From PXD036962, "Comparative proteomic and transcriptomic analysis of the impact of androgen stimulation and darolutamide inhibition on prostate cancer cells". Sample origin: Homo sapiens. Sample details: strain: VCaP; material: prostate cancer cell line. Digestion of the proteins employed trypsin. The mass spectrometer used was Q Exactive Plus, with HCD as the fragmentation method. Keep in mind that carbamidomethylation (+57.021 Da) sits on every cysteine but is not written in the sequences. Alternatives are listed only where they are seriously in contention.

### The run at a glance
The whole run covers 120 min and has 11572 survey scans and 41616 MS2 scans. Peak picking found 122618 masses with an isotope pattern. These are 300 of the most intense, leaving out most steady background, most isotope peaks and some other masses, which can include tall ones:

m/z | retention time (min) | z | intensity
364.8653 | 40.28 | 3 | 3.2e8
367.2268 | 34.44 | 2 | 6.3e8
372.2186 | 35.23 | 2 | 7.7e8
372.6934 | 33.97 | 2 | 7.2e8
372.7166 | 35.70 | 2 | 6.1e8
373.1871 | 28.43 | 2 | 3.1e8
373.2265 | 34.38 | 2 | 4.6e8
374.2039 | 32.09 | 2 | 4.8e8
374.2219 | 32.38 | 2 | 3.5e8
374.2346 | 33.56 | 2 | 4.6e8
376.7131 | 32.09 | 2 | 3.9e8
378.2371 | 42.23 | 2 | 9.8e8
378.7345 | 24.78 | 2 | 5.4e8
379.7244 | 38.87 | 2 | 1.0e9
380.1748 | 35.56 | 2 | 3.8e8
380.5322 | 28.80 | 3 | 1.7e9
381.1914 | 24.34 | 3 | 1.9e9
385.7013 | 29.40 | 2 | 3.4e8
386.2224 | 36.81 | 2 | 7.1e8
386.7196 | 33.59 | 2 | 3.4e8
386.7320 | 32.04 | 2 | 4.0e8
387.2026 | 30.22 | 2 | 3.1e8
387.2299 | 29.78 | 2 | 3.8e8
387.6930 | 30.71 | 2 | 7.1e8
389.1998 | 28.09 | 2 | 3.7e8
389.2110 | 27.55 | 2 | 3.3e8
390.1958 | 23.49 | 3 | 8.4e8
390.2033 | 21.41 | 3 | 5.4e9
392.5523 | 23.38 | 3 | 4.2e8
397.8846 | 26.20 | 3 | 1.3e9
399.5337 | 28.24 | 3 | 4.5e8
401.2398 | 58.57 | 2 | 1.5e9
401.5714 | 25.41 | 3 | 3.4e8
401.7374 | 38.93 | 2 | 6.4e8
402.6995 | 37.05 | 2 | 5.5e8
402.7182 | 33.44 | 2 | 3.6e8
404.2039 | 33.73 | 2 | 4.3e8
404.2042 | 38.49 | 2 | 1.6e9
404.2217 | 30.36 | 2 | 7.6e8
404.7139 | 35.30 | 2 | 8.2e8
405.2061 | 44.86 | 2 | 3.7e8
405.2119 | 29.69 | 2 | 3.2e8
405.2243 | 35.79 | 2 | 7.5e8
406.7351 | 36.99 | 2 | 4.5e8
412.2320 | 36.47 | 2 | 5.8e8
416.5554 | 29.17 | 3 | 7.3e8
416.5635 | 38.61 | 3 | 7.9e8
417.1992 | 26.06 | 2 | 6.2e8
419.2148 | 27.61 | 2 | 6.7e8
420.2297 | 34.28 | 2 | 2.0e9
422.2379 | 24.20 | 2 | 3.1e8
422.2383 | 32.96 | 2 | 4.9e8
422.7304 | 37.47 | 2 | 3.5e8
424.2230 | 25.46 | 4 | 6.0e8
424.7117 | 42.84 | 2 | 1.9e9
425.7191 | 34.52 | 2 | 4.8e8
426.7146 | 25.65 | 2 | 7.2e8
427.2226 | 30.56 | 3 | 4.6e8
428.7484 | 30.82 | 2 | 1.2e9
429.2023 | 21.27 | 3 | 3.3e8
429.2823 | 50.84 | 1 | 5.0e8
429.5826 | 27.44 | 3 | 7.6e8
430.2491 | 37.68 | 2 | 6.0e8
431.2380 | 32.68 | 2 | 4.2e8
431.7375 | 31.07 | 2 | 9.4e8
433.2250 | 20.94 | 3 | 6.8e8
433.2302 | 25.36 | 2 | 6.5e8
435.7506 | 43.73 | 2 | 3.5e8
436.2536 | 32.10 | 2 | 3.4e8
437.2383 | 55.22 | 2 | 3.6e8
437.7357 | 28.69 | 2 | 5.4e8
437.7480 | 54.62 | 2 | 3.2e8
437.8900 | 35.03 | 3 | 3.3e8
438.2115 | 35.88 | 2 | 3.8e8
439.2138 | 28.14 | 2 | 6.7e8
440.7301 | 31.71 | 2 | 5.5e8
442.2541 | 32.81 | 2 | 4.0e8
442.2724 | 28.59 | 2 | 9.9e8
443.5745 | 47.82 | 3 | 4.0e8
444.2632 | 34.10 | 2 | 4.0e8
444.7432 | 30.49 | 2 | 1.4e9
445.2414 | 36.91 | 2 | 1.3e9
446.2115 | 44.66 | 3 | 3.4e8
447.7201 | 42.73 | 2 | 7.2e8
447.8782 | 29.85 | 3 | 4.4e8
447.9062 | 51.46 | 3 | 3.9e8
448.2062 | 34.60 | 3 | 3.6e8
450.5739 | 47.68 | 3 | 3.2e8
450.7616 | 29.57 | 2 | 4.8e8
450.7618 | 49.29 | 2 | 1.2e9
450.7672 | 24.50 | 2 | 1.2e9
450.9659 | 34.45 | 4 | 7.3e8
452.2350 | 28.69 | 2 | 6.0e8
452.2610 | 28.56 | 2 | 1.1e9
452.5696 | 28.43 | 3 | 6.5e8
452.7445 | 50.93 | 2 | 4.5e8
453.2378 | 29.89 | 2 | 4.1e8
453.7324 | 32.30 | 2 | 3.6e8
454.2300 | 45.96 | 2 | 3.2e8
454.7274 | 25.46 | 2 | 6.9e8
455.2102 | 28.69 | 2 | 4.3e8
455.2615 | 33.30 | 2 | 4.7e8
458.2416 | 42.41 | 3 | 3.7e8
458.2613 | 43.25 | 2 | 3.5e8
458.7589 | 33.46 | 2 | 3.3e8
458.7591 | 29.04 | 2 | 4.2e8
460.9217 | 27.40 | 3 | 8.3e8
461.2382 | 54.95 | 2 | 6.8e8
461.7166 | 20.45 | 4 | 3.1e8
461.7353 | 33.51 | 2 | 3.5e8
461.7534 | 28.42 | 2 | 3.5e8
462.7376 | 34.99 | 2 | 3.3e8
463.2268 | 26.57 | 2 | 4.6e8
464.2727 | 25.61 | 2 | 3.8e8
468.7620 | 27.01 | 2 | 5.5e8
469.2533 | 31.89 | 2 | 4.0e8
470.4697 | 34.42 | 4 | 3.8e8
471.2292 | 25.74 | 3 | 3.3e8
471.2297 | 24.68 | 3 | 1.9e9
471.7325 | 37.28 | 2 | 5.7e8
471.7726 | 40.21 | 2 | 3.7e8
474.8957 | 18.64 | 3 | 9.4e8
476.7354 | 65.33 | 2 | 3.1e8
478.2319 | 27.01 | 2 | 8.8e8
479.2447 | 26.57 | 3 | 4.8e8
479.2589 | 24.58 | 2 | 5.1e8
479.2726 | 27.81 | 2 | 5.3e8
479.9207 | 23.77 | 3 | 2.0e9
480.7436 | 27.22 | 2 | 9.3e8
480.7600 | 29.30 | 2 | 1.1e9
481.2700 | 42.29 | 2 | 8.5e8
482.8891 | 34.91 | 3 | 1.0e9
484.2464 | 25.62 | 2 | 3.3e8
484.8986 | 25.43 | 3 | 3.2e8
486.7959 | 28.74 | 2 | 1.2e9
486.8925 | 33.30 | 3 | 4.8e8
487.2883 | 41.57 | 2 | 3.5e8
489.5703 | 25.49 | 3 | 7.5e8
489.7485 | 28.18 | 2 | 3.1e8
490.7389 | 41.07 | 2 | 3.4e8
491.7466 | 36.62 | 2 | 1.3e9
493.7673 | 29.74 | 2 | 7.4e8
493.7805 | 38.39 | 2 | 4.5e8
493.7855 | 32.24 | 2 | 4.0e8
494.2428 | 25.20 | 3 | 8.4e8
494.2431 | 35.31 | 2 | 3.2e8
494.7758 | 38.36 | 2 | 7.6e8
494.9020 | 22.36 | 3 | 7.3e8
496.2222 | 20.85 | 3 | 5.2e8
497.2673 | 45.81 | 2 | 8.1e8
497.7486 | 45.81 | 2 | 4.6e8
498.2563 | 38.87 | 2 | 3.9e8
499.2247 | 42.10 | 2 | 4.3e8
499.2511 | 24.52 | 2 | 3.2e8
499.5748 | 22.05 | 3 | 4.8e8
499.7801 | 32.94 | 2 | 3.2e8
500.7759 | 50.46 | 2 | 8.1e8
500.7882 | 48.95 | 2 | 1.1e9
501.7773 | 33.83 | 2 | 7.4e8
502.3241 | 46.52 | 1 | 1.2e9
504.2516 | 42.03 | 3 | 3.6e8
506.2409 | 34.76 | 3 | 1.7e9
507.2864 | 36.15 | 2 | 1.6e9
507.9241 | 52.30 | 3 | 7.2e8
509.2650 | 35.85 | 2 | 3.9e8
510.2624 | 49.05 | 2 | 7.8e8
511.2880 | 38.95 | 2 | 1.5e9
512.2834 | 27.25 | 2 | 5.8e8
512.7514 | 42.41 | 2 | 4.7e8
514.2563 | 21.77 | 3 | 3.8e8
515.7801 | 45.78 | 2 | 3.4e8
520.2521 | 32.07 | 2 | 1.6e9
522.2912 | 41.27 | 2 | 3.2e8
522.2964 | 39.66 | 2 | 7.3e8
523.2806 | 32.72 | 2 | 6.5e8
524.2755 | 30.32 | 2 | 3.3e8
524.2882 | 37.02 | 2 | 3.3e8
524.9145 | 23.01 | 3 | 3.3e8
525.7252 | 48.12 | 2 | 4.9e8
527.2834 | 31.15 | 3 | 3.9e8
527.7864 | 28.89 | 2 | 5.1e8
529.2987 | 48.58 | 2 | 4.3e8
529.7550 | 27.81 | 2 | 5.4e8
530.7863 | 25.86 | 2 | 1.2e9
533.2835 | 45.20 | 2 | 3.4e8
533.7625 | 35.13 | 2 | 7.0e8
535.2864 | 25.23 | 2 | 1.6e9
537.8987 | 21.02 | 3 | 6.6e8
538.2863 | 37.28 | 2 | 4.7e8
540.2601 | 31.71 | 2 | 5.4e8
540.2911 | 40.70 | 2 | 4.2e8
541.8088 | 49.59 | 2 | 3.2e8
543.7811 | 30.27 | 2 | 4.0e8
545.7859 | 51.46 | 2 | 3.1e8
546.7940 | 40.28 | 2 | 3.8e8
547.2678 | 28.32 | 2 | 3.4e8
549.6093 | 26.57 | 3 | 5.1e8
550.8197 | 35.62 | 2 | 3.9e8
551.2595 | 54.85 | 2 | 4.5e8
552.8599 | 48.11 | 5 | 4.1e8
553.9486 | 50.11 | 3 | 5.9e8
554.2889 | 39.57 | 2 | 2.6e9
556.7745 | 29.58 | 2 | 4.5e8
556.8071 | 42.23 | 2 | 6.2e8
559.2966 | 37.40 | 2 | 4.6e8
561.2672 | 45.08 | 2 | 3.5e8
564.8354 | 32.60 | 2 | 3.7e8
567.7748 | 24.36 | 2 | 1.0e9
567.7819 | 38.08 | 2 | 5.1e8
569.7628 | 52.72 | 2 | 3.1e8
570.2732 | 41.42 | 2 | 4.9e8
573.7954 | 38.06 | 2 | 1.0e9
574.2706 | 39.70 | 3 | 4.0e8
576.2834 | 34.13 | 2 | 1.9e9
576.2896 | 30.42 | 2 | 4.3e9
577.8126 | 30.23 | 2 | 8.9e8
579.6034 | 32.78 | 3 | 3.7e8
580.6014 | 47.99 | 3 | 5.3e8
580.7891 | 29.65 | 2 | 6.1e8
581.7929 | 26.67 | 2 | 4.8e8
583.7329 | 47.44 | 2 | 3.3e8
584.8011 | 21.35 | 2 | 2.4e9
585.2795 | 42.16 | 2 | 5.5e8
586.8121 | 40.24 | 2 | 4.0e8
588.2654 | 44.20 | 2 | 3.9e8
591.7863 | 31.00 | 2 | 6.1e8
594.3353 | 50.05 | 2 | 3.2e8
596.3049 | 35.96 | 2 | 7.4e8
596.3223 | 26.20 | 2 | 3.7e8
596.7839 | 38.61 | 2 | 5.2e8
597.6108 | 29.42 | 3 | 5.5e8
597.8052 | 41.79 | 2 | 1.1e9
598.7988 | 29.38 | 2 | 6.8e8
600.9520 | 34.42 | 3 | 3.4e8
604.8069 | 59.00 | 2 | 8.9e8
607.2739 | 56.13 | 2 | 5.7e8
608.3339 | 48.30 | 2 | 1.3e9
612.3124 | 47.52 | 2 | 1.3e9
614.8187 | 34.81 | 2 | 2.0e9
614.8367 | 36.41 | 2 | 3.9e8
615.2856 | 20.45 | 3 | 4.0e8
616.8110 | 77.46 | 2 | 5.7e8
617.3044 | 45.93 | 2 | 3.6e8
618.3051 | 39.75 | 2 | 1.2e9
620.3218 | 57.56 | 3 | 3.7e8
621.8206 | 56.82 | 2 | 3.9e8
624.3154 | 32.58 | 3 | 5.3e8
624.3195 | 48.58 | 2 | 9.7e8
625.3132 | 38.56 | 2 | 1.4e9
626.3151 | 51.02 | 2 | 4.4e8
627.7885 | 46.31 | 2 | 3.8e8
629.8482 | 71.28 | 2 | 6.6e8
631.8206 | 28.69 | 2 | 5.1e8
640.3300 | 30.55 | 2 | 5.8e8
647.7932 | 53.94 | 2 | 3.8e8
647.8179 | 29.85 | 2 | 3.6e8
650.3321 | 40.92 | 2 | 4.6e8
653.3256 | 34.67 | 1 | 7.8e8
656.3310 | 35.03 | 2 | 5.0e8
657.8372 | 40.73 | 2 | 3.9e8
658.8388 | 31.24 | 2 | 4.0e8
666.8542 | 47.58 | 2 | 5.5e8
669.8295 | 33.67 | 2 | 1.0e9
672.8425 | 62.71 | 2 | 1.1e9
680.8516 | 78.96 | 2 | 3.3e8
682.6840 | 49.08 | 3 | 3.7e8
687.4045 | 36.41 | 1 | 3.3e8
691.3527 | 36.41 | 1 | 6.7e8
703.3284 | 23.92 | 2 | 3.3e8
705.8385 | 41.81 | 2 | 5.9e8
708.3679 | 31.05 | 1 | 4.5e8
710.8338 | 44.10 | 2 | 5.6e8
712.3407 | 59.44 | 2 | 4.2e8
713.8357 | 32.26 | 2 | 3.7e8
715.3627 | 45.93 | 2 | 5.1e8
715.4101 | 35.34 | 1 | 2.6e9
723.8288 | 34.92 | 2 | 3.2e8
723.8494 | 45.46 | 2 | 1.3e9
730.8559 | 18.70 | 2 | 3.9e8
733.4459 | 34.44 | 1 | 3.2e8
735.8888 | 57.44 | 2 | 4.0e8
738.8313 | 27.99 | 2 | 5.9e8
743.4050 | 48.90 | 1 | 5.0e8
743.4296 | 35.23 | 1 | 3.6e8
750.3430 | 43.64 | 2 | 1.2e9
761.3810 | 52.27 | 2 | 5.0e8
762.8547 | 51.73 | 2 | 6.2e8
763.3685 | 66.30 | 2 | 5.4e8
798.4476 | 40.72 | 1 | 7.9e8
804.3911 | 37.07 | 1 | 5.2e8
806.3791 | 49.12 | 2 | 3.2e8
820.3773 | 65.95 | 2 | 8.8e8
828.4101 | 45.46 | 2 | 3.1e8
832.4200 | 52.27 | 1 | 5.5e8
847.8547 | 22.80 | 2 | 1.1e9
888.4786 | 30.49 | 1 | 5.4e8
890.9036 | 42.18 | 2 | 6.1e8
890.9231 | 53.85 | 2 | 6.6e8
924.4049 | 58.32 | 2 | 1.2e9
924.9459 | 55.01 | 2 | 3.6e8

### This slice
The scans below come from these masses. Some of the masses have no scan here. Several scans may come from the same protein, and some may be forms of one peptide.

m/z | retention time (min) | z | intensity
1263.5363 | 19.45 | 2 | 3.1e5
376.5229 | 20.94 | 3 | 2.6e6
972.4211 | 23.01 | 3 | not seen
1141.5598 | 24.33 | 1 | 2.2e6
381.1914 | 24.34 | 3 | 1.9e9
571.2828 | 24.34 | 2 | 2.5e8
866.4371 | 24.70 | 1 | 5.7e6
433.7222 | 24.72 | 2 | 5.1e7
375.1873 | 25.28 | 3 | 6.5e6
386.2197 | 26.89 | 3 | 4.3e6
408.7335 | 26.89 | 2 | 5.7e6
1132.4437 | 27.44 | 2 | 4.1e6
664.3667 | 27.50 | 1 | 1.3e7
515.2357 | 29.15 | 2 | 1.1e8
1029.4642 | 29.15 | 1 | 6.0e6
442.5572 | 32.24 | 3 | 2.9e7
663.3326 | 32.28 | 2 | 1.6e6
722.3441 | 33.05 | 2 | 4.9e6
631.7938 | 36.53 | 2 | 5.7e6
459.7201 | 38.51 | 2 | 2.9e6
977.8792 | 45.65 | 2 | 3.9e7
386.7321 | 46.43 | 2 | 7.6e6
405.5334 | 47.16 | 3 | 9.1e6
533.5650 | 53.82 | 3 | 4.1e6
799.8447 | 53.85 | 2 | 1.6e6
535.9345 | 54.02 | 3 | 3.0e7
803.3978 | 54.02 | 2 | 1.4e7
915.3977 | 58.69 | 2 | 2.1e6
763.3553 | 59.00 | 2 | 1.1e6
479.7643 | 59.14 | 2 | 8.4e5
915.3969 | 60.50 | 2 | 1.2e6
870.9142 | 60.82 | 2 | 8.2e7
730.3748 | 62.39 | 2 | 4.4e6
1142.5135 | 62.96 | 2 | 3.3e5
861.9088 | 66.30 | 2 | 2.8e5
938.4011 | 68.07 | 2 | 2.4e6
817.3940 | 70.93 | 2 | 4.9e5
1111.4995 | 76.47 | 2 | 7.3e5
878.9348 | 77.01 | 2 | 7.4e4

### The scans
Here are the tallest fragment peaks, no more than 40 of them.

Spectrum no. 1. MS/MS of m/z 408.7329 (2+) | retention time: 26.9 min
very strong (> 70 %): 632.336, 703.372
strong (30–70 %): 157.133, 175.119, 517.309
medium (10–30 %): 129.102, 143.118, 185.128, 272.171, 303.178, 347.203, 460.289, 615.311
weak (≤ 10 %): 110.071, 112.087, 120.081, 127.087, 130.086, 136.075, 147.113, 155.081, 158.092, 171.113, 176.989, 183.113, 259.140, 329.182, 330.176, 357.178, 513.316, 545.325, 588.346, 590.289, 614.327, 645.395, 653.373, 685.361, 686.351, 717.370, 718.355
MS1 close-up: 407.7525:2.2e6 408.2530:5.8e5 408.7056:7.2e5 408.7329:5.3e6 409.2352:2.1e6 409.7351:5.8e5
Hits: {"IAN(+0.98)GIATR": 0.99}
From: DDB1- and CUL4-associated factor 1 (DCAF1, Q9Y4B6)
Fragment ions:
175.119	y1
347.203	y3
460.289	y4
517.309	y5
632.336	y6
703.372	y7
185.128	b2
357.178	b4
158.092	y1-NH3
259.140	y2-NH3
330.176	y3-NH3
614.327	y6-H2O
615.311	y6-NH3
685.361	y7-H2O
686.351	y7-NH3
157.133	a2
329.182	a4
143.118	internal-GI-CO
171.113	internal-GI
112.087	Imm-R-NH3

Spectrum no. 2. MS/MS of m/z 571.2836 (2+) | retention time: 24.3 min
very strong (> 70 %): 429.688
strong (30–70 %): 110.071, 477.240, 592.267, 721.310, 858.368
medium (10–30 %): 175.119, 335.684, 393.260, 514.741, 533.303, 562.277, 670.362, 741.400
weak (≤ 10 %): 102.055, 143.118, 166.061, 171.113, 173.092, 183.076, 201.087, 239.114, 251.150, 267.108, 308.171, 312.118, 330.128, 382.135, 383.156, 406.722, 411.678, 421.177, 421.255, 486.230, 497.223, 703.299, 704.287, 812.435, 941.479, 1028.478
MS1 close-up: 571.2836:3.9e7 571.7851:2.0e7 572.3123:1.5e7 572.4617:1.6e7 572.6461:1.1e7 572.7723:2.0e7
Hits: {"LGIHEDSTNR": 0.99}
From: Heat shock protein HSP 90-beta (HSP90AB1, P08238)
Fragment ions:
175.119	y1
477.240	y4
592.267	y5
721.310	y6
858.368	y7
429.688	y7++
486.230	y8++
1028.478	y9
514.741	y9++
171.113	b2
421.255	b4
703.299	y6-H2O
704.287	y6-NH3
421.177	y7-NH3++
143.118	a2
393.260	a4
562.277	precursor-H2O++
239.114	internal-HE-CO
251.150	internal-IH
267.108	internal-HE
308.171	internal-GIH
382.135	internal-HED
102.055	Imm-E
110.071	Imm-H

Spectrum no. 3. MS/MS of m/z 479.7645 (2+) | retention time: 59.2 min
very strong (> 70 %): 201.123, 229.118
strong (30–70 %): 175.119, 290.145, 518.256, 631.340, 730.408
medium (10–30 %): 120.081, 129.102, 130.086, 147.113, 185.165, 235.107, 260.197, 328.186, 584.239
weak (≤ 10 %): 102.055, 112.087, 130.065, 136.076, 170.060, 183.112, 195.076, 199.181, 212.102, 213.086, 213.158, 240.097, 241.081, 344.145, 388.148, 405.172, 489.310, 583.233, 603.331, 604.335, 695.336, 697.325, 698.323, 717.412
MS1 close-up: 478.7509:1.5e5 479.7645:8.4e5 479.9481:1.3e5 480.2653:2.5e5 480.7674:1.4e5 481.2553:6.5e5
Hits: {"DLVIIDDR": 0.99}
From: Polyphosphoinositide phosphatase (FIG4, Q92562)
Fragment ions:
175.119	y1
290.145	y2
405.172	y3
518.256	y4
631.340	y5
730.408	y6
229.118	b2
328.186	b3
388.148	y3-NH3
201.123	a2
185.165	internal-LV-CO
213.158	internal-LV
344.145	internal-IDD
112.087	Imm-R-NH3

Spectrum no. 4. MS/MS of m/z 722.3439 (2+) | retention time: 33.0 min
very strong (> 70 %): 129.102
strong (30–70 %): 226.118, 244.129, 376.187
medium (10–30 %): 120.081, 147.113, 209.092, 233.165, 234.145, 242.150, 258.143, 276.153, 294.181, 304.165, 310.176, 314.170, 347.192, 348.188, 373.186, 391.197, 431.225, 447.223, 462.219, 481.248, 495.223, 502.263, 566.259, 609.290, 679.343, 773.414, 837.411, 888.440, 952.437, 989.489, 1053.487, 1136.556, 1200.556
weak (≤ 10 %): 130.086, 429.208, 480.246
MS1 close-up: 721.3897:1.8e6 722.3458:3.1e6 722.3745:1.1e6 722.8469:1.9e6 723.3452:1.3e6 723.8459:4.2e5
Hits: {"DKFTDSAIAM(+15.99)NSK": 0.99}
From: Ataxin-2-like protein (ATXN2L, Q8WWM7)
Fragment ions:
147.113	y1
234.145	y2
348.188	y3
495.223	y4
566.259	y5
679.343	y6
837.411	y8
952.437	y9
1053.487	y10
1200.556	y11
244.129	b2
391.197	b3
129.102	y1-H2O
130.086	y1-NH3
431.225	y4-CH4SO
502.263	y5-CH4SO
773.414	y8-CH4SO
888.440	y9-CH4SO
989.489	y10-CH4SO
1136.556	y11-CH4SO
226.118	b2-H2O
373.186	b3-H2O
120.081	Imm-F

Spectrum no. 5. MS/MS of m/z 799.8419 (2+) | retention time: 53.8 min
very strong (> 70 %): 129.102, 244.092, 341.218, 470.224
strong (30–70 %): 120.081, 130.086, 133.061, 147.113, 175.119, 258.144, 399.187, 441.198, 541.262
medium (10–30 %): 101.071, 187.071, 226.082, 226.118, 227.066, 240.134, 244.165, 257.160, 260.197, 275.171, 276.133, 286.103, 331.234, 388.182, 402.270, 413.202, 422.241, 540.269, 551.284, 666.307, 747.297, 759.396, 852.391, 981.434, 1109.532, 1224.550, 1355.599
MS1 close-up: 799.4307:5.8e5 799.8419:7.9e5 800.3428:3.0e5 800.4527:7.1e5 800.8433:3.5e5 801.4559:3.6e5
Hits: {"DQMDKEWDEFQK": 0.99}
From: Zinc finger protein 830 (ZNF830, Q96NB3)
Fragment ions:
147.113	y1
275.171	y2
422.241	y3
551.284	y4
666.307	y5
852.391	y6
981.434	y7
1109.532	y8
1224.550	y9
1355.599	y10
244.092	b2
747.297	b6
129.102	y1-H2O
130.086	y1-NH3
257.160	y2-H2O
258.144	y2-NH3
226.082	b2-H2O
227.066	b2-NH3
276.133	internal-FQ
101.071	Imm-Q
120.081	Imm-F

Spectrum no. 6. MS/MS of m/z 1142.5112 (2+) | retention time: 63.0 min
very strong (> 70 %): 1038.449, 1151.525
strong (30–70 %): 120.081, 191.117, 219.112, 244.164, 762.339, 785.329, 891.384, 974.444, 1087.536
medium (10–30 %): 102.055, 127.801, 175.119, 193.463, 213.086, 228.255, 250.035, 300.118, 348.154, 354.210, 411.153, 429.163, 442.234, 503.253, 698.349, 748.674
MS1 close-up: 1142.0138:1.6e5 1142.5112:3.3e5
Hits: {"FAEPDSEENIIFEENM(+15.99)QPK isolated at M+1": 0.90}
From: Son of sevenless homolog 1 (SOS1, Q07889)
Fragment ions:
244.164	y2
762.339	y6
891.384	y7
1038.449	y8
1151.525	y9
219.112	b2
348.154	b3
354.210	y3-H2O
1087.536	y9-CH4SO
191.117	a2
213.086	internal-PD
300.118	internal-PDS
429.163	internal-EPDS
102.055	Imm-E
120.081	Imm-F

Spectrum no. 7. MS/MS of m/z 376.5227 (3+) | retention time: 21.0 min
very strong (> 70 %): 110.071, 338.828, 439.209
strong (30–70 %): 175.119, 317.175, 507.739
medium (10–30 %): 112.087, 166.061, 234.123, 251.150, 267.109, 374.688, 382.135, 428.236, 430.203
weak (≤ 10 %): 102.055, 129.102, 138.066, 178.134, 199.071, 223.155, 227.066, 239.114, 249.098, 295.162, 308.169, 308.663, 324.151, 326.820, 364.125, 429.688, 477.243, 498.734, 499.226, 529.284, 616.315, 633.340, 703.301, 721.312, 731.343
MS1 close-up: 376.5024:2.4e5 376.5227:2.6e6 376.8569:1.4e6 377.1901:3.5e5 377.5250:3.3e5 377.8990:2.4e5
Hits: {"IHEDSTNRR": 0.99}
From: Heat shock protein HSP 90-beta (HSP90AB1, P08238)
Fragment ions:
175.119	y1
633.340	y5
317.175	y5++
374.688	y6++
439.209	y7++
507.739	y8++
338.828	y8+++
251.150	b2
428.236	y3-NH3
529.284	y4-NH3
616.315	y5-NH3
308.169	y5-H2O++
308.663	y5-NH3++
731.343	y6-NH3
430.203	y7-H2O++
498.734	y8-H2O++
499.226	y8-NH3++
223.155	a2
239.114	internal-HE-CO
249.098	internal-HE-H2O
267.109	internal-HE
364.125	internal-HED-H2O
382.135	internal-HED
102.055	Imm-E
110.071	Imm-H
112.087	Imm-R-NH3

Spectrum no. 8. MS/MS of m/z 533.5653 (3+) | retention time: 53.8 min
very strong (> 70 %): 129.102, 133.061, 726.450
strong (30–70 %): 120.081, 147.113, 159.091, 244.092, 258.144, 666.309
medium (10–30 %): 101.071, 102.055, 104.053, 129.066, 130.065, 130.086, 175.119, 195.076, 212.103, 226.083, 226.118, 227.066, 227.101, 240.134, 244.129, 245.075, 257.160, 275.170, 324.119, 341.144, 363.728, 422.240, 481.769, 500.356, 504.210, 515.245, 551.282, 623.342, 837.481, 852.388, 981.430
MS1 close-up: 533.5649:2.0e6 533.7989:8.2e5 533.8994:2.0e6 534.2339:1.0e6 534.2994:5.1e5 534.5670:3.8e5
Same neutral mass as scan 5, in a different charge state and at about the same time. Shared peaks include that scan's b2, y1, y2, y3, y4, y5, y6 and y7.
Hits: {"DQMDKEWDEFQK": 0.99}
From: Zinc finger protein 830 (ZNF830, Q96NB3)
Fragment ions:
147.113	y1
275.170	y2
422.240	y3
551.282	y4
666.309	y5
852.388	y6
981.430	y7
244.092	b2
129.102	y1-H2O
130.086	y1-NH3
257.160	y2-H2O
258.144	y2-NH3
226.083	b2-H2O
227.066	b2-NH3
504.210	internal-MDKE
101.071	Imm-Q
102.055	Imm-E
104.053	Imm-M
120.081	Imm-F
159.091	Imm-W

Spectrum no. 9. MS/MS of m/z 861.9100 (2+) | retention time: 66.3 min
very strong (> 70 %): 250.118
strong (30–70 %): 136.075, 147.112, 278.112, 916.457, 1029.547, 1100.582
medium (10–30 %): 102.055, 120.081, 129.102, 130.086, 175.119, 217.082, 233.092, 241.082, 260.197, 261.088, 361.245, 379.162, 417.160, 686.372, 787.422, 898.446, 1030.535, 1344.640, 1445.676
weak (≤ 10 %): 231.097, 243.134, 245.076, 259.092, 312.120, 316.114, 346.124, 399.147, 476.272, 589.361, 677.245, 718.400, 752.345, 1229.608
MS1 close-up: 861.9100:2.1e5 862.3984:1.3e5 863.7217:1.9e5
Hits: {"NYTDEAIETD(-18.01)DLTIK": 0.75, "NYTDEAIETDD(-18.01)LTIK": 0.10}
Too few site-determining ions to place the modification firmly.
From: Proteasome subunit alpha type-7 (PSMA7, O14818)
Fragment ions, assuming the first:
147.112	y1
260.197	y2
361.245	y3
589.361	y5
686.372	y6
787.422	y7
916.457	y8
1029.547	y9
1100.582	y10
1229.608	y11
1344.640	y12
1445.676	y13
278.112	b2
379.162	b3
129.102	y1-H2O
130.086	y1-NH3
898.446	y8-H2O
261.088	b2-NH3
677.245	b6-NH3
250.118	a2
217.082	internal-TD
231.097	internal-ET
243.134	internal-IE
245.076	internal-DE
316.114	internal-DEA
346.124	internal-TDE
417.160	internal-TDEA
102.055	Imm-E
136.075	Imm-Y

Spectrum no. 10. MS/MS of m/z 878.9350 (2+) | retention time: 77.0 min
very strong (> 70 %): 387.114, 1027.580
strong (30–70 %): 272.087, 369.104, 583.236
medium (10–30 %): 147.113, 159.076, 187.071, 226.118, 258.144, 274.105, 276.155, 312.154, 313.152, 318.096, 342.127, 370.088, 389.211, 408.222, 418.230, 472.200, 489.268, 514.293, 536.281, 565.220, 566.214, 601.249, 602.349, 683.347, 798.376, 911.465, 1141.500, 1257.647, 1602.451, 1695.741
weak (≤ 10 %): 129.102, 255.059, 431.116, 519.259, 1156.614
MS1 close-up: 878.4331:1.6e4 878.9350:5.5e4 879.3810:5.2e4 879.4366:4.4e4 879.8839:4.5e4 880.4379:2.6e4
Hits: {"(+27.99)-NEDITEPQSILAAAEK": 0.65}
From: Glutathione S-transferase kappa 1 (GSTK1, Q9Y2Q3), if the peptide is right
Fragment ions:
147.113	y1
276.155	y2
418.230	y4
489.268	y5
602.349	y6
1027.580	y10
514.293	y10++
1156.614	y11
272.087	b2
387.114	b3
601.249	b5
129.102	y1-H2O
258.144	y2-H2O
255.059	b2-NH3
369.104	b3-H2O
370.088	b3-NH3
583.236	b5-H2O
226.118	internal-PQ
313.152	internal-PQS

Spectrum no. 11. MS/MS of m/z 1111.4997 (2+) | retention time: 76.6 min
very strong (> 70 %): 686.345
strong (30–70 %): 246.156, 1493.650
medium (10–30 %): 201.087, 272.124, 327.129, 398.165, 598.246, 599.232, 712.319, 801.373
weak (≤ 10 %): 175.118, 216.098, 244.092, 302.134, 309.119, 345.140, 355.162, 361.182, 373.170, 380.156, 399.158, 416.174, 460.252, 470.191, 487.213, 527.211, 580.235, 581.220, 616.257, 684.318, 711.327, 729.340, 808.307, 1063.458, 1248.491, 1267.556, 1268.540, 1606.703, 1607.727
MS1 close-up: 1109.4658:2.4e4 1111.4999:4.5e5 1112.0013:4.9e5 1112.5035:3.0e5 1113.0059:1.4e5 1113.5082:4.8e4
Hits: {"ENTAEALPEGFFDDPEVDAR": 0.99}
From: Zinc finger protein 830 (ZNF830, Q96NB3)
Fragment ions:
175.118	y1
246.156	y2
361.182	y3
460.252	y4
686.345	y6
801.373	y7
1063.458	y9
1267.556	y11
1493.650	y13
244.092	b2
345.140	b3
416.174	b4
616.257	b6
729.340	b7
327.129	b3-H2O
398.165	b4-H2O
527.211	b5-H2O
598.246	b6-H2O
599.232	b6-NH3
711.327	b7-H2O
712.319	b7-NH3
216.098	a2
201.087	internal-AE
272.124	internal-AEA
302.134	internal-TAE
373.170	internal-TAEA

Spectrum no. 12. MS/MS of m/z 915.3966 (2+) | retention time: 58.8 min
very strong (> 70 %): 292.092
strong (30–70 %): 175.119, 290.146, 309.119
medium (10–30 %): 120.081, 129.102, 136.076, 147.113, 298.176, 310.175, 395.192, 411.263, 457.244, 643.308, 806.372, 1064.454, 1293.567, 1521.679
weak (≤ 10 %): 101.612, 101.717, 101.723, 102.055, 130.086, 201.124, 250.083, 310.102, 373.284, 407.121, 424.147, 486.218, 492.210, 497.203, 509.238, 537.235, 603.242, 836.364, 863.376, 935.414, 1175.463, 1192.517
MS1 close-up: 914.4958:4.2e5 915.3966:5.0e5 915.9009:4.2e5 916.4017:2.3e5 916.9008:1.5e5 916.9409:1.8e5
Hits: {"NPD(-18.01)DITQEEYGEFYK": 0.85}
From: Heat shock protein HSP 90-beta (HSP90AB1, P08238)
Fragment ions:
147.113	y1
310.175	y2
457.244	y3
643.308	y5
806.372	y6
935.414	y7
1064.454	y8
1192.517	y9
1293.567	y10
1521.679	y12
309.119	b3
424.147	b4
537.235	b5
129.102	y1-H2O
130.086	y1-NH3
292.092	b3-NH3
407.121	b4-NH3
509.238	a5
310.102	internal-PD(-18.01)D
497.203	internal-YGEF
102.055	Imm-E
120.081	Imm-F
136.076	Imm-Y

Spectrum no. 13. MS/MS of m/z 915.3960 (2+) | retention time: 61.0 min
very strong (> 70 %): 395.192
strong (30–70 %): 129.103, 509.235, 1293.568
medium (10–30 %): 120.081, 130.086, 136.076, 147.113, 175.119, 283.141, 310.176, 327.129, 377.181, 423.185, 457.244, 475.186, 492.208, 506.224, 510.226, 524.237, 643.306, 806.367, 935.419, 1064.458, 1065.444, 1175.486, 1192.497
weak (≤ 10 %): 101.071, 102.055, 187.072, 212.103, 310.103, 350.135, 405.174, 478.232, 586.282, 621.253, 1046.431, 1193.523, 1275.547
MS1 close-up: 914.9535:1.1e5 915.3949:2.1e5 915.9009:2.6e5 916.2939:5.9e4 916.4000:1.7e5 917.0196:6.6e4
Same precursor as scan 12, but 2 min later. A modification may sit on another residue here, which would move the fragments between the two sites. Recurring here: that scan's y2, y3, y5, y6, y7, y8, y9 and y10.
Hits: {"NPDD(-18.01)ITQEEYGEFYK": 0.85}
From: Heat shock protein HSP 90-beta (HSP90AB1, P08238)
Fragment ions:
147.113	y1
310.176	y2
457.244	y3
586.282	y4
643.306	y5
806.367	y6
935.419	y7
1064.458	y8
1192.497	y9
1293.568	y10
212.103	b2
327.129	b3
129.103	y1-H2O
130.086	y1-NH3
1046.431	y8-H2O
1175.486	y9-NH3
1275.547	y10-H2O
310.103	b3-NH3
621.253	b6-NH3
187.072	internal-GE
350.135	internal-EYG
423.185	internal-PDD(-18.01)I
524.237	internal-PDD(-18.01)IT
101.071	Imm-Q
102.055	Imm-E
120.081	Imm-F
136.076	Imm-Y

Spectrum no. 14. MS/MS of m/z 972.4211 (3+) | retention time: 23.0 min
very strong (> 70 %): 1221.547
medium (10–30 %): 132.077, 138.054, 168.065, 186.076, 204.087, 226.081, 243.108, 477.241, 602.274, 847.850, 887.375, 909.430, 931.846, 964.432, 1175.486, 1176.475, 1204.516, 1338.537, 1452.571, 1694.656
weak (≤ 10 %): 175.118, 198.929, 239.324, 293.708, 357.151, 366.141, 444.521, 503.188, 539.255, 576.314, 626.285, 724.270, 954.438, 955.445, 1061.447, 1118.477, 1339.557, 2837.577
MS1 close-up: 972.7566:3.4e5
Hits: unknown

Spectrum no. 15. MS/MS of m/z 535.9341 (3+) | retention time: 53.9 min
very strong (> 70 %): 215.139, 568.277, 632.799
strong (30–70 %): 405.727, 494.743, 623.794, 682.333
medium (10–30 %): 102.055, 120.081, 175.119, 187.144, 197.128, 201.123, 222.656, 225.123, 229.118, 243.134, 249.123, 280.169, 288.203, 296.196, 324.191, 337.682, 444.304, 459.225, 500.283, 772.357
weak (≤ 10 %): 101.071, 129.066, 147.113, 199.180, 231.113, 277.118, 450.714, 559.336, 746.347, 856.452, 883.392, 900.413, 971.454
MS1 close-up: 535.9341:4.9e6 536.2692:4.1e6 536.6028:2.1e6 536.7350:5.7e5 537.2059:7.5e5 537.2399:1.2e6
Hits: {"ELVEFAQDDDRLR": 0.99}
From: Clathrin interactor 1 (CLINT1, Q14677)
Fragment ions:
175.119	y1
288.203	y2
444.304	y3
222.656	y3++
559.336	y4
280.169	y4++
337.682	y5++
459.225	y7++
494.743	y8++
568.277	y9++
632.799	y10++
682.333	y11++
243.134	b2
772.357	y6-NH3
900.413	y7-NH3
450.714	y7-NH3++
971.454	y8-NH3
623.794	y10-H2O++
225.123	b2-H2O
324.191	b3-H2O
102.055	a1
215.139	a2
201.123	internal-VE-CO
229.118	internal-VE
249.123	internal-EF-CO
277.118	internal-EF
101.071	Imm-Q
120.081	Imm-F

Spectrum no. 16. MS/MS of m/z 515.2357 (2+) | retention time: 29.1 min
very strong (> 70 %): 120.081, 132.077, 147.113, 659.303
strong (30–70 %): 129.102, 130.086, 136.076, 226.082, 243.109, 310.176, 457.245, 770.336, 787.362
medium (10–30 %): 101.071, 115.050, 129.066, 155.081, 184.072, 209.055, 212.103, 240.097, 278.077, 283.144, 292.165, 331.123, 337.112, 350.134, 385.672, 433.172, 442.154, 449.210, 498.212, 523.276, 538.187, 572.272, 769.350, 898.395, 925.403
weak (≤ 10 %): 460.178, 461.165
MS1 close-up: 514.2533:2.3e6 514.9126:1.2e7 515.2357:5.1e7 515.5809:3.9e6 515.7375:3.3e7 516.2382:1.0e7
Hits: {"NQQSDFYK": 0.99}
From: Metalloreductase STEAP2 (STEAP2, Q8NFT2)
Fragment ions:
147.113	y1
310.176	y2
457.245	y3
572.272	y4
659.303	y5
787.362	y6
243.109	b2
129.102	y1-H2O
130.086	y1-NH3
292.165	y2-H2O
769.350	y6-H2O
770.336	y6-NH3
385.672	y6-NH3++
898.395	y7-NH3
449.210	y7-H2O++
226.082	b2-NH3
331.123	internal-QSD
350.134	internal-SDF
101.071	Imm-Q
120.081	Imm-F
136.076	Imm-Y

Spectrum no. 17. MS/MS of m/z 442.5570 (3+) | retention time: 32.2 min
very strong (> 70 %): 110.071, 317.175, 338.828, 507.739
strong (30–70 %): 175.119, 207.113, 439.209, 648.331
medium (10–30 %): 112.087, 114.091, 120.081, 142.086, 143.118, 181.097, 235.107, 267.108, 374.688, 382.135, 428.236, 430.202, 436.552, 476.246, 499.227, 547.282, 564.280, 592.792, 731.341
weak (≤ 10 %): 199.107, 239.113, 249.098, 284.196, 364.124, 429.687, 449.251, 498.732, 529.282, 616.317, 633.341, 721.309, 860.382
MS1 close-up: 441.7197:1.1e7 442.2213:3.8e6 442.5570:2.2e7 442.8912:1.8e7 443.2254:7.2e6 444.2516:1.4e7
Relative to scan 7, this peptide measures about 198.10 Da heavier. The peaks in common include that scan's y1, y5, y5++, y6++, y7++, y8++ and y8+++. Shifted by that mass: that scan's b2 to 449.251 (b4 here).
Hits: {"(+27.99)-LGIHEDSTNRR": 0.90}
From: Heat shock protein HSP 90-beta (HSP90AB1, P08238)
Fragment ions:
175.119	y1
633.341	y5
317.175	y5++
374.688	y6++
439.209	y7++
507.739	y8++
338.828	y8+++
564.280	y9++
592.792	y10++
142.086	b1
199.107	b2
449.251	b4
428.236	y3-NH3
529.282	y4-NH3
616.317	y5-NH3
731.341	y6-NH3
860.382	y7-NH3
430.202	y7-H2O++
498.732	y8-H2O++
499.227	y8-NH3++
181.097	b2-H2O
114.091	a1
284.196	a3
436.552	precursor-H2O+++
239.113	internal-HE-CO
249.098	internal-HE-H2O
267.108	internal-HE
364.124	internal-HED-H2O
382.135	internal-HED
110.071	Imm-H
112.087	Imm-R-NH3

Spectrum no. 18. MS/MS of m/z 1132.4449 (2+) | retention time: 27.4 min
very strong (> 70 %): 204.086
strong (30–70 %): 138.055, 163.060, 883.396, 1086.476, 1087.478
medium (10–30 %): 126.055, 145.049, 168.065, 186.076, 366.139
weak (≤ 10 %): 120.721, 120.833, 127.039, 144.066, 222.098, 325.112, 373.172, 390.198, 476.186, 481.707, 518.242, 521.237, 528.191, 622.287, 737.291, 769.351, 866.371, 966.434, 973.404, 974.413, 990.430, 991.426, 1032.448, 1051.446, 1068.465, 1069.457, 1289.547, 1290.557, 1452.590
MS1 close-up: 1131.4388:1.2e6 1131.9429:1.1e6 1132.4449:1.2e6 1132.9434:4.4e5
Hits: {"N(+1378.48)FTMNEK isolated at M+2": 0.90}
From: Gamma-glutamyl hydrolase (GGH, Q92820)
Fragment ions:
390.198	y3
521.237	y4
622.287	y5
769.351	y6
737.291	b6
373.172	y3-NH3
138.055	ox HexNAc fragment
144.066	ox HexNAc fragment
168.065	ox HexNAc-2H2O
186.076	ox HexNAc-H2O
204.086	ox HexNAc
366.139	ox HexHexNAc
528.191	ox Hex2HexNAc
883.396	Y0
1086.476	Y1
1289.547	Y2
1087.478	Y1 isotope
1290.557	Y2 isotope

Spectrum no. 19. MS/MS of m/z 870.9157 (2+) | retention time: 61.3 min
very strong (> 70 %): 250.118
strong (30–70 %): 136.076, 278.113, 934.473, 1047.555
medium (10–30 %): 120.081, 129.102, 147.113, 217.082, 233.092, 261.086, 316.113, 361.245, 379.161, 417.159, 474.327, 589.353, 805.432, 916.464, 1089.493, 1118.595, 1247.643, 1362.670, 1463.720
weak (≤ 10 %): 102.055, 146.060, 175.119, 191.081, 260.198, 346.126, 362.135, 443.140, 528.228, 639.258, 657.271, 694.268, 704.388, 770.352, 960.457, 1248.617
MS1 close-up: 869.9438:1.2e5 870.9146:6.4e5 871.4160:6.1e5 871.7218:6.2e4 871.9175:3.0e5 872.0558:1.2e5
Hits: {"NYTDEAIETDDLTIK": 0.99}
From: Proteasome subunit alpha type-7 (PSMA7, O14818)
Fragment ions:
147.113	y1
260.198	y2
361.245	y3
474.327	y4
589.353	y5
704.388	y6
805.432	y7
934.473	y8
1047.555	y9
1118.595	y10
1247.643	y11
1362.670	y12
1463.720	y13
278.113	b2
379.161	b3
694.268	b6
129.102	y1-H2O
916.464	y8-H2O
261.086	b2-NH3
362.135	b3-NH3
250.118	a2
217.082	internal-TD
316.113	internal-DEA
346.126	internal-TDE
417.159	internal-TDEA
102.055	Imm-E
136.076	Imm-Y

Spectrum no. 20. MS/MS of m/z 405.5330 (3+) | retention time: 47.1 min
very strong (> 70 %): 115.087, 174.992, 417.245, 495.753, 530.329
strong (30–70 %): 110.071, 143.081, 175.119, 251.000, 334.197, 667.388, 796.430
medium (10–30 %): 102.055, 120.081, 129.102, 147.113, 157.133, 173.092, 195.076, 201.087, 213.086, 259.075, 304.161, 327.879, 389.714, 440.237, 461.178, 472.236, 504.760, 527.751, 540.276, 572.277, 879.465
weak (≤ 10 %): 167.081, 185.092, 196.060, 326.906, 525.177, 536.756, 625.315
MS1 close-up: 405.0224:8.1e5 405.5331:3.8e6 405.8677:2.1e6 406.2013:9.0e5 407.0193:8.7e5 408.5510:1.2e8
Hits: {"AAEM(+15.99)EHLLER": 0.99}
From: E3 ubiquitin-protein ligase synoviolin (SYVN1, Q86TM6)
Fragment ions:
175.119	y1
304.161	y2
417.245	y3
530.329	y4
667.388	y5
334.197	y5++
796.430	y6
472.236	y7++
536.756	y8++
572.277	y9++
143.081	b2
389.714	y6-H2O++
879.465	y7-CH4SO
440.237	y7-CH4SO++
504.760	y8-CH4SO++
527.751	y8-H2O++
540.276	y9-CH4SO++
115.087	a2
173.092	internal-AE-CO
201.087	internal-AE
102.055	Imm-E
110.071	Imm-H

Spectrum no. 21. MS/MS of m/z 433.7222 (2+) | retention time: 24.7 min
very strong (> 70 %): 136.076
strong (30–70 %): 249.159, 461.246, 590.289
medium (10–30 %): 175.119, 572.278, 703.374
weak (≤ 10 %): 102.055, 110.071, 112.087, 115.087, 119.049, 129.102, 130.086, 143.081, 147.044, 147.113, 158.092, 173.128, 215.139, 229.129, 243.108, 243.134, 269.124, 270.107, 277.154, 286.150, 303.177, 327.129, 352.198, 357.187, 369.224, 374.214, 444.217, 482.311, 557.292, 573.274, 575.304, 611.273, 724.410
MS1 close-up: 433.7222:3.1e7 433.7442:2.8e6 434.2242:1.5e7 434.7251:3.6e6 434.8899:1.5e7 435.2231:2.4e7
Hits: {"YLESAGAR": 0.99}
From: Gamma-glutamyl hydrolase (GGH, Q92820)
Fragment ions:
175.119	y1
303.177	y3
374.214	y4
461.246	y5
590.289	y6
703.374	y7
277.154	b2
158.092	y1-NH3
229.129	y2-NH3
286.150	y3-NH3
357.187	y4-NH3
444.217	y5-NH3
572.278	y6-H2O
249.159	a2
215.139	internal-LE-CO
243.134	internal-LE
102.055	Imm-E
112.087	Imm-R-NH3
136.076	Imm-Y

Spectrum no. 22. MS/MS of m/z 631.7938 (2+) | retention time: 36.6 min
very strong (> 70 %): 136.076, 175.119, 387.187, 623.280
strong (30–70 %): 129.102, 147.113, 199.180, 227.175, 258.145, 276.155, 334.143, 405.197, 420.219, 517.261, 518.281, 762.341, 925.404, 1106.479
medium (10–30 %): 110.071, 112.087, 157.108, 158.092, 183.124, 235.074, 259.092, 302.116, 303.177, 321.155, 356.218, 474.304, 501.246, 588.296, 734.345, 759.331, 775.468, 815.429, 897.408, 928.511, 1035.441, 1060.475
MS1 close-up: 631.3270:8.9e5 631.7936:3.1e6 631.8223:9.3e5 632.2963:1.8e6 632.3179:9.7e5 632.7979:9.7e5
Hits: {"RAFEEEYYR": 0.99}
From: Metalloreductase STEAP2 (STEAP2, Q8NFT2)
Fragment ions:
175.119	y1
501.246	y3
759.331	y5
1035.441	y7
1106.479	y8
762.341	b6
925.404	b7
157.108	y1-H2O
158.092	y1-NH3
321.155	y2-NH3
734.345	a6
897.408	a7
623.280	precursor-NH3++
112.087	Imm-R-NH3
136.076	Imm-Y

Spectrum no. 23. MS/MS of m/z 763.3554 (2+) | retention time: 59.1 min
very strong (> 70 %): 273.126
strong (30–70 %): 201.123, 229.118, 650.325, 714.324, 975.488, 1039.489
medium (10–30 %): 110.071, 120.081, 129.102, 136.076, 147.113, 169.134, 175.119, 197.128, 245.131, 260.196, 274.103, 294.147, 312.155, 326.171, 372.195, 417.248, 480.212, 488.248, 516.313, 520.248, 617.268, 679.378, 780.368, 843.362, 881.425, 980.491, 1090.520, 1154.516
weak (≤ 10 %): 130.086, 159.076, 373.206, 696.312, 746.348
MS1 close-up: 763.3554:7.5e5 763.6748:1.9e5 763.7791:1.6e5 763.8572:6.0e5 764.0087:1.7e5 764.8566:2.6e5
Hits: {"(+27.99)-MIVDPVEPHGEM(+15.99)K": 0.85}
From: Transcription intermediary factor 1-beta (TRIM28, Q13263)
Fragment ions:
147.113	y1
294.147	y2
480.212	y4
617.268	y5
714.324	y6
843.362	y7
1039.489	y9
520.248	y9++
1154.516	y10
273.126	b2
372.195	b3
129.102	y1-H2O
130.086	y1-NH3
650.325	y6-CH4SO
696.312	y6-H2O
975.488	y9-CH4SO
488.248	y9-CH4SO++
1090.520	y10-CH4SO
245.131	a2
169.134	internal-PV-CO
197.128	internal-PV
201.123	internal-VE-CO
229.118	internal-VE
312.155	internal-VDP
326.171	internal-PVE
110.071	Imm-H

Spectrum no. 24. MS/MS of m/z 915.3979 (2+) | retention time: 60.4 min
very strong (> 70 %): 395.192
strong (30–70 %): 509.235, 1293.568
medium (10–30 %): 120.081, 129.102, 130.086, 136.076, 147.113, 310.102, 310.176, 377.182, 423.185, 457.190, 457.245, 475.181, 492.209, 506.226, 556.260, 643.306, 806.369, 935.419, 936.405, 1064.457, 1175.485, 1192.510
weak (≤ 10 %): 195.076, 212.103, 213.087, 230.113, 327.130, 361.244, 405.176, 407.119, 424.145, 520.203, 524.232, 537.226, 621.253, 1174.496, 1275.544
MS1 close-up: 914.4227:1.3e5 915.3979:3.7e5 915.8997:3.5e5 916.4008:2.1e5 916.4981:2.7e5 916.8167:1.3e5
The same precursor as scan 12, but 2 min later. A modification may sit on another residue here, which would move the fragments between the two sites. Shared peaks include scan 12's y2, y3, y5, y6, y7, y8, y9 and y10.
Hits: {"NPDD(-18.01)ITQEEYGEFYK": 0.90}
From: Heat shock protein HSP 90-beta (HSP90AB1, P08238)
Fragment ions:
147.113	y1
310.176	y2
457.245	y3
643.306	y5
806.369	y6
935.419	y7
1064.457	y8
1192.510	y9
1293.568	y10
212.103	b2
327.130	b3
424.145	b4
537.226	b5
129.102	y1-H2O
130.086	y1-NH3
1174.496	y9-H2O
1175.485	y9-NH3
1275.544	y10-H2O
195.076	b2-NH3
310.102	b3-NH3
407.119	b4-NH3
520.203	b5-NH3
621.253	b6-NH3
509.235	a5
213.087	internal-PD
230.113	internal-TQ
423.185	internal-PDD(-18.01)I
524.232	internal-PDD(-18.01)IT
120.081	Imm-F
136.076	Imm-Y

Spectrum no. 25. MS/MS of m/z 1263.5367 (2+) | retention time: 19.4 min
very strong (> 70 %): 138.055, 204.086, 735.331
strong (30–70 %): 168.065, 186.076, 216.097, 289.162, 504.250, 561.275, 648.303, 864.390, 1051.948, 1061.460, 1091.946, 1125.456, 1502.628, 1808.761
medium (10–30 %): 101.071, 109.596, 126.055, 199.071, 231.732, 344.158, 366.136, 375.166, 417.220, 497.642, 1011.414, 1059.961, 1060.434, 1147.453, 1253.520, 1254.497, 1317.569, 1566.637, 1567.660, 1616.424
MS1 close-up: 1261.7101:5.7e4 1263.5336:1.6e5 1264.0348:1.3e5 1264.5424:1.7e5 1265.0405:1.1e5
Hits: {"SQQPYNNQGQQQNM(+15.99)ESSGSQGGR": 0.99}
From: TATA-binding protein-associated factor 2N (TAF15, Q92804)
Fragment ions:
289.162	y3
417.220	y4
504.250	y5
561.275	y6
648.303	y7
735.331	y8
864.390	y9
1011.414	y10
1125.456	y11
1253.520	y12
1566.637	y15
1808.761	y17
1091.946	y20++
216.097	b2
344.158	b3
1061.460	y11-CH4SO
1317.569	y13-CH4SO
1059.961	y20-CH4SO++
199.071	b2-NH3
375.166	internal-PYN
101.071	Imm-Q

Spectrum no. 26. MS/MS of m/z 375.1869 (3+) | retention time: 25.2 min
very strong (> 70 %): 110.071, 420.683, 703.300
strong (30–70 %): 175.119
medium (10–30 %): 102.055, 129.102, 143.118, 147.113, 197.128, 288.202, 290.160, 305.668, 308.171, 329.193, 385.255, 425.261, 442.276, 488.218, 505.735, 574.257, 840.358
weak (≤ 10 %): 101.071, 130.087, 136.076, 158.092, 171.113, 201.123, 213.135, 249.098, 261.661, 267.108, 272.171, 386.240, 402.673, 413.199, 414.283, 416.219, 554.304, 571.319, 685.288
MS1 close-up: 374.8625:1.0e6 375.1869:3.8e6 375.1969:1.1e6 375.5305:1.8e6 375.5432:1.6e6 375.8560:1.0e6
Against scan 2, this peptide measures about 18.01 Da lighter. The peaks in common include that scan's b2 and y1. Moved by the same mass, divided by the ion's charge: scan 2's y5 to 574.257, y6 to 703.300, y7 to 840.358, y7++ to 420.683, y9++ to 505.735.
Hits: {"LGIHED(-18.01)STNR": 0.50, "LGIHEDST(-18.01)NR": 0.20, "LGIHEDS(-18.01)TNR": 0.15}
Too few site-determining ions to place the modification firmly.
From: Heat shock protein HSP 90-beta (HSP90AB1, P08238)
Fragment ions, assuming the first:
175.119	y1
574.257	y5
703.300	y6
840.358	y7
420.683	y7++
505.735	y9++
171.113	b2
158.092	y1-NH3
685.288	y6-H2O
143.118	a2
249.098	internal-HE-H2O
267.108	internal-HE
308.171	internal-GIH
102.055	Imm-E
110.071	Imm-H

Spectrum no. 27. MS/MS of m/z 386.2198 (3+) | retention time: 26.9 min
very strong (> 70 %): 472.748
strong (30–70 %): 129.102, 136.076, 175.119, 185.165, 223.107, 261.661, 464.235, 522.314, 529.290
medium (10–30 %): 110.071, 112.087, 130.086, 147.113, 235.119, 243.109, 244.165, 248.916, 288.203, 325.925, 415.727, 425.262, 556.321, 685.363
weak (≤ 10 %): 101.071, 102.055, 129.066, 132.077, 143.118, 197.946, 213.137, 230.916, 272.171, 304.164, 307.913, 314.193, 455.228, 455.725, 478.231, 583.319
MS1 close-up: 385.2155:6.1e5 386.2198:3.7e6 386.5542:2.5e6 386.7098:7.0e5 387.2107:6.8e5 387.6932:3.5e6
Hits: {"VINQEELRR": 0.99}
From: Zinc finger protein 830 (ZNF830, Q96NB3)
Fragment ions:
175.119	y1
415.727	y6++
472.748	y7++
529.290	y8++
314.193	y2-NH3
556.321	y4-NH3
685.363	y5-NH3
464.235	y7-NH3++
185.165	a2
243.109	internal-NQ
101.071	Imm-Q
102.055	Imm-E
112.087	Imm-R-NH3

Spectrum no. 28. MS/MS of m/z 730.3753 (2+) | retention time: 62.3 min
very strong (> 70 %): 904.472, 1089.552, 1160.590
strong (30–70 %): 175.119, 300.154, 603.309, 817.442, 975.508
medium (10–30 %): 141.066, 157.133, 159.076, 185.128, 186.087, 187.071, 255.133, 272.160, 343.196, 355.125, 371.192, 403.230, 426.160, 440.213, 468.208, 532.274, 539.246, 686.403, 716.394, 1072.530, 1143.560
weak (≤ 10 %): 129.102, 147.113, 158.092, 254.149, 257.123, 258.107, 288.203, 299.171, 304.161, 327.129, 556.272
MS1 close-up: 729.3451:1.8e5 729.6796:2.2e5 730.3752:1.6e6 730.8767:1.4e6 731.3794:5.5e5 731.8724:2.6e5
Hits: {"N(+0.98)AIANASTLAEVER": 0.90}
From: U2 small nuclear ribonucleoprotein A' (SNRPA1, P09661)
Fragment ions:
175.119	y1
304.161	y2
403.230	y3
532.274	y4
603.309	y5
716.394	y6
817.442	y7
904.472	y8
975.508	y9
1089.552	y10
1160.590	y11
187.071	b2
300.154	b3
371.192	b4
556.272	b6
158.092	y1-NH3
1072.530	y10-NH3
1143.560	y11-NH3
468.208	b5-NH3
539.246	b6-NH3
159.076	a2
272.160	a3
343.196	a4
157.133	internal-AI-CO
185.128	internal-AI
186.087	internal-AN
257.123	internal-ANA
299.171	internal-IAN

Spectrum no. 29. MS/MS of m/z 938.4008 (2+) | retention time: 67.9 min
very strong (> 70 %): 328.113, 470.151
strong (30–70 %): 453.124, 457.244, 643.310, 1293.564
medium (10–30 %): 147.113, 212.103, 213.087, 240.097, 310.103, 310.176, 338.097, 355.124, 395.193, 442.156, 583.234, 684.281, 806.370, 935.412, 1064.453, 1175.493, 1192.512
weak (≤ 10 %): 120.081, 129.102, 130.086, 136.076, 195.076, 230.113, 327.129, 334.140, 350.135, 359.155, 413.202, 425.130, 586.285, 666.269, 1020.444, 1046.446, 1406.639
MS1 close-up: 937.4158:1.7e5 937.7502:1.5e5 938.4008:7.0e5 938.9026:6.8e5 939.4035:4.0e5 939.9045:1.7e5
Compared with scan 24, the neutral mass is about 46.01 Da heavier. Recurring here: scan 24's y2, y3, y5, y6, y7, y8, y9 and y10. Shifted by that mass: scan 24's b4 to 470.151, b5 to 583.234.
Hits: {"(+27.99)-NPDDITQEEYGEFYK": 0.75}
From: Heat shock protein HSP 90-beta (HSP90AB1, P08238), if the peptide is right
Fragment ions:
147.113	y1
310.176	y2
457.244	y3
586.285	y4
643.310	y5
806.370	y6
935.412	y7
1064.453	y8
1192.512	y9
1293.564	y10
1406.639	y11
240.097	b2
355.124	b3
470.151	b4
583.234	b5
684.281	b6
129.102	y1-H2O
130.086	y1-NH3
1046.446	y8-H2O
1175.493	y9-NH3
338.097	b3-NH3
453.124	b4-NH3
666.269	b6-H2O
212.103	a2
327.129	a3
442.156	a4
213.087	internal-PD
230.113	internal-TQ
328.113	internal-PDD
334.140	internal-GEF
350.135	internal-EYG
359.155	internal-TQE
120.081	Imm-F
136.076	Imm-Y

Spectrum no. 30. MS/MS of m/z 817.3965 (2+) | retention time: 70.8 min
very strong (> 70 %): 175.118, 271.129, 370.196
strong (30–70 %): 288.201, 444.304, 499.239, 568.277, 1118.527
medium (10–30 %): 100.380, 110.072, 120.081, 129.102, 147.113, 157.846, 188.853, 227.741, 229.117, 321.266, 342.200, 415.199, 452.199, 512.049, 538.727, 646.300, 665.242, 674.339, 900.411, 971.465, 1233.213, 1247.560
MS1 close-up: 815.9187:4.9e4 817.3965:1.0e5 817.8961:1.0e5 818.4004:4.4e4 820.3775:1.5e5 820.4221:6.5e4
Against scan 15, the neutral mass is about 28.00 Da heavier. The peaks in common include that scan's y1, y2, y3 and y9++. Shifted by that mass: that scan's b2 to 271.129.
Hits: {"(+27.99)-ELVEFAQDDDRLR": 0.90}
From: Clathrin interactor 1 (CLINT1, Q14677)
Fragment ions:
175.118	y1
288.201	y2
444.304	y3
568.277	y9++
271.129	b2
370.196	b3
499.239	b4
646.300	b5
900.411	y7-NH3
1118.527	y9-NH3
1247.560	y10-NH3
342.200	a3
229.117	internal-VE
120.081	Imm-F

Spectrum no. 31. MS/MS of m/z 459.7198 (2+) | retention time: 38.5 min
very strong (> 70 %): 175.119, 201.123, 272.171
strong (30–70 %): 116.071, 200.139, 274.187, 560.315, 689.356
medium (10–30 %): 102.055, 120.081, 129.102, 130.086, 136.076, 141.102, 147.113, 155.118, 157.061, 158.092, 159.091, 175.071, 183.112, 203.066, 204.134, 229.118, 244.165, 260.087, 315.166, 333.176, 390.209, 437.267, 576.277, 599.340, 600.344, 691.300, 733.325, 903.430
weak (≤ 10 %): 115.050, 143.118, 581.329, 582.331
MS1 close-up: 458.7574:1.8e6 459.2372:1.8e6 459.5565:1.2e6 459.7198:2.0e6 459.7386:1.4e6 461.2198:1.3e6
Hits: {"NIDGWEGK": 0.99}
From: Son of sevenless homolog 1 (SOS1, Q07889) (or a close relative)
Fragment ions:
147.113	y1
204.134	y2
333.176	y3
576.277	y5
691.300	y6
129.102	y1-H2O
130.086	y1-NH3
200.139	a2
315.166	a3
102.055	Imm-E
159.091	Imm-W

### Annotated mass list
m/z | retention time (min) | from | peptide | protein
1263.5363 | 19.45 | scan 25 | SQQPYNNQGQQQNM(+15.99)ESSGSQGGR | TAF15
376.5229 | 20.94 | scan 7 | IHEDSTNRR | HSP90AB1
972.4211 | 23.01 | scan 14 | unknown | -
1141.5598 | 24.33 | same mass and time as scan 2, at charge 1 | LGIHEDSTNR | HSP90AB1
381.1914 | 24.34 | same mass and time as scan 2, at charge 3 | LGIHEDSTNR | HSP90AB1
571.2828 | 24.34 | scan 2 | LGIHEDSTNR | HSP90AB1
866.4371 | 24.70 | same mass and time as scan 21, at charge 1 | YLESAGAR | GGH
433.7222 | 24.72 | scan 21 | YLESAGAR | GGH
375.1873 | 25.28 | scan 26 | LGIHED(-18.01)STNR (site uncertain) | HSP90AB1
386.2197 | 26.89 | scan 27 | VINQEELRR | ZNF830
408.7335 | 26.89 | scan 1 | IAN(+0.98)GIATR | DCAF1
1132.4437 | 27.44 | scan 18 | N(+1378.48)FTMNEK isolated at M+2 | GGH
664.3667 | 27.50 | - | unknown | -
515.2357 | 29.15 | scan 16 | NQQSDFYK | STEAP2
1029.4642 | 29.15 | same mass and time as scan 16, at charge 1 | NQQSDFYK | STEAP2
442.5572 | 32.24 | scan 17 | (+27.99)-LGIHEDSTNRR | HSP90AB1
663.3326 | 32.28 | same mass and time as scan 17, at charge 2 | (+27.99)-LGIHEDSTNRR | HSP90AB1
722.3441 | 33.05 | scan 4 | DKFTDSAIAM(+15.99)NSK | ATXN2L
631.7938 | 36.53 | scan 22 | RAFEEEYYR | STEAP2
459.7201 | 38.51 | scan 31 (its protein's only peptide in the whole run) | NIDGWEGK | SOS1 (or a close relative) (rests on one peptide)
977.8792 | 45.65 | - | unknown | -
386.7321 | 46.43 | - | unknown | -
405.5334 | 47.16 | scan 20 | AAEM(+15.99)EHLLER | SYVN1
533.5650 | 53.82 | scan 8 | DQMDKEWDEFQK | ZNF830
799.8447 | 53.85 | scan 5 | DQMDKEWDEFQK | ZNF830
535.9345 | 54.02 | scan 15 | ELVEFAQDDDRLR | CLINT1
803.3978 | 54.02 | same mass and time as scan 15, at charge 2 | ELVEFAQDDDRLR | CLINT1
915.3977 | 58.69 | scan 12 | NPD(-18.01)DITQEEYGEFYK | HSP90AB1
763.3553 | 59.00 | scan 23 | (+27.99)-MIVDPVEPHGEM(+15.99)K | TRIM28
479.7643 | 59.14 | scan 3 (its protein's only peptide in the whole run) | DLVIIDDR | FIG4 (rests on one peptide)
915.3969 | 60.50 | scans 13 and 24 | NPDD(-18.01)ITQEEYGEFYK | HSP90AB1
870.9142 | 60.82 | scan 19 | NYTDEAIETDDLTIK | PSMA7
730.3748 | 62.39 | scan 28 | N(+0.98)AIANASTLAEVER | SNRPA1
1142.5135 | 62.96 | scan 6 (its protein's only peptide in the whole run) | FAEPDSEENIIFEENM(+15.99)QPK isolated at M+1 | SOS1 (rests on one peptide)
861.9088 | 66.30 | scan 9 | NYTDEAIETD(-18.01)DLTIK (site uncertain) | PSMA7
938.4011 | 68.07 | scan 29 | (+27.99)-NPDDITQEEYGEFYK (uncertain) | HSP90AB1, if the peptide is right
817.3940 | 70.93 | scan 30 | (+27.99)-ELVEFAQDDDRLR | CLINT1
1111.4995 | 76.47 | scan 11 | ENTAEALPEGFFDDPEVDAR | ZNF830
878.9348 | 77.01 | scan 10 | (+27.99)-NEDITEPQSILAAAEK (uncertain) | GSTK1, if the peptide is right

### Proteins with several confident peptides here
- Scans 2, 7, 12, 13, 17, 24 and 26: 4 peptides of Heat shock protein HSP 90-beta (HSP90AB1, P08238). These scans cover residues 292-306 and 439-449 of its 724 residues. Scan 29 may belong here too.
- Scans 5, 8, 11 and 27: 3 peptides of Zinc finger protein 830 (ZNF830, Q96NB3). These scans cover residues 15-23, 240-259 and 268-279 of its 372 residues.
- Scans 6 and 31: 2 peptides of Son of sevenless homolog 1 (SOS1, Q07889). These scans cover residues 428-435 and 577-595 of its 1333 residues. 1 of the peptides could also come from a close relative.
- Scans 16 and 22: 2 peptides of Metalloreductase STEAP2 (STEAP2, Q8NFT2). These scans cover residues 242-249 and 417-425 of its 490 residues.
- Scans 18 and 21: 2 peptides of Gamma-glutamyl hydrolase (GGH, Q92820). These scans cover residues 63-70 and 203-209 of its 318 residues.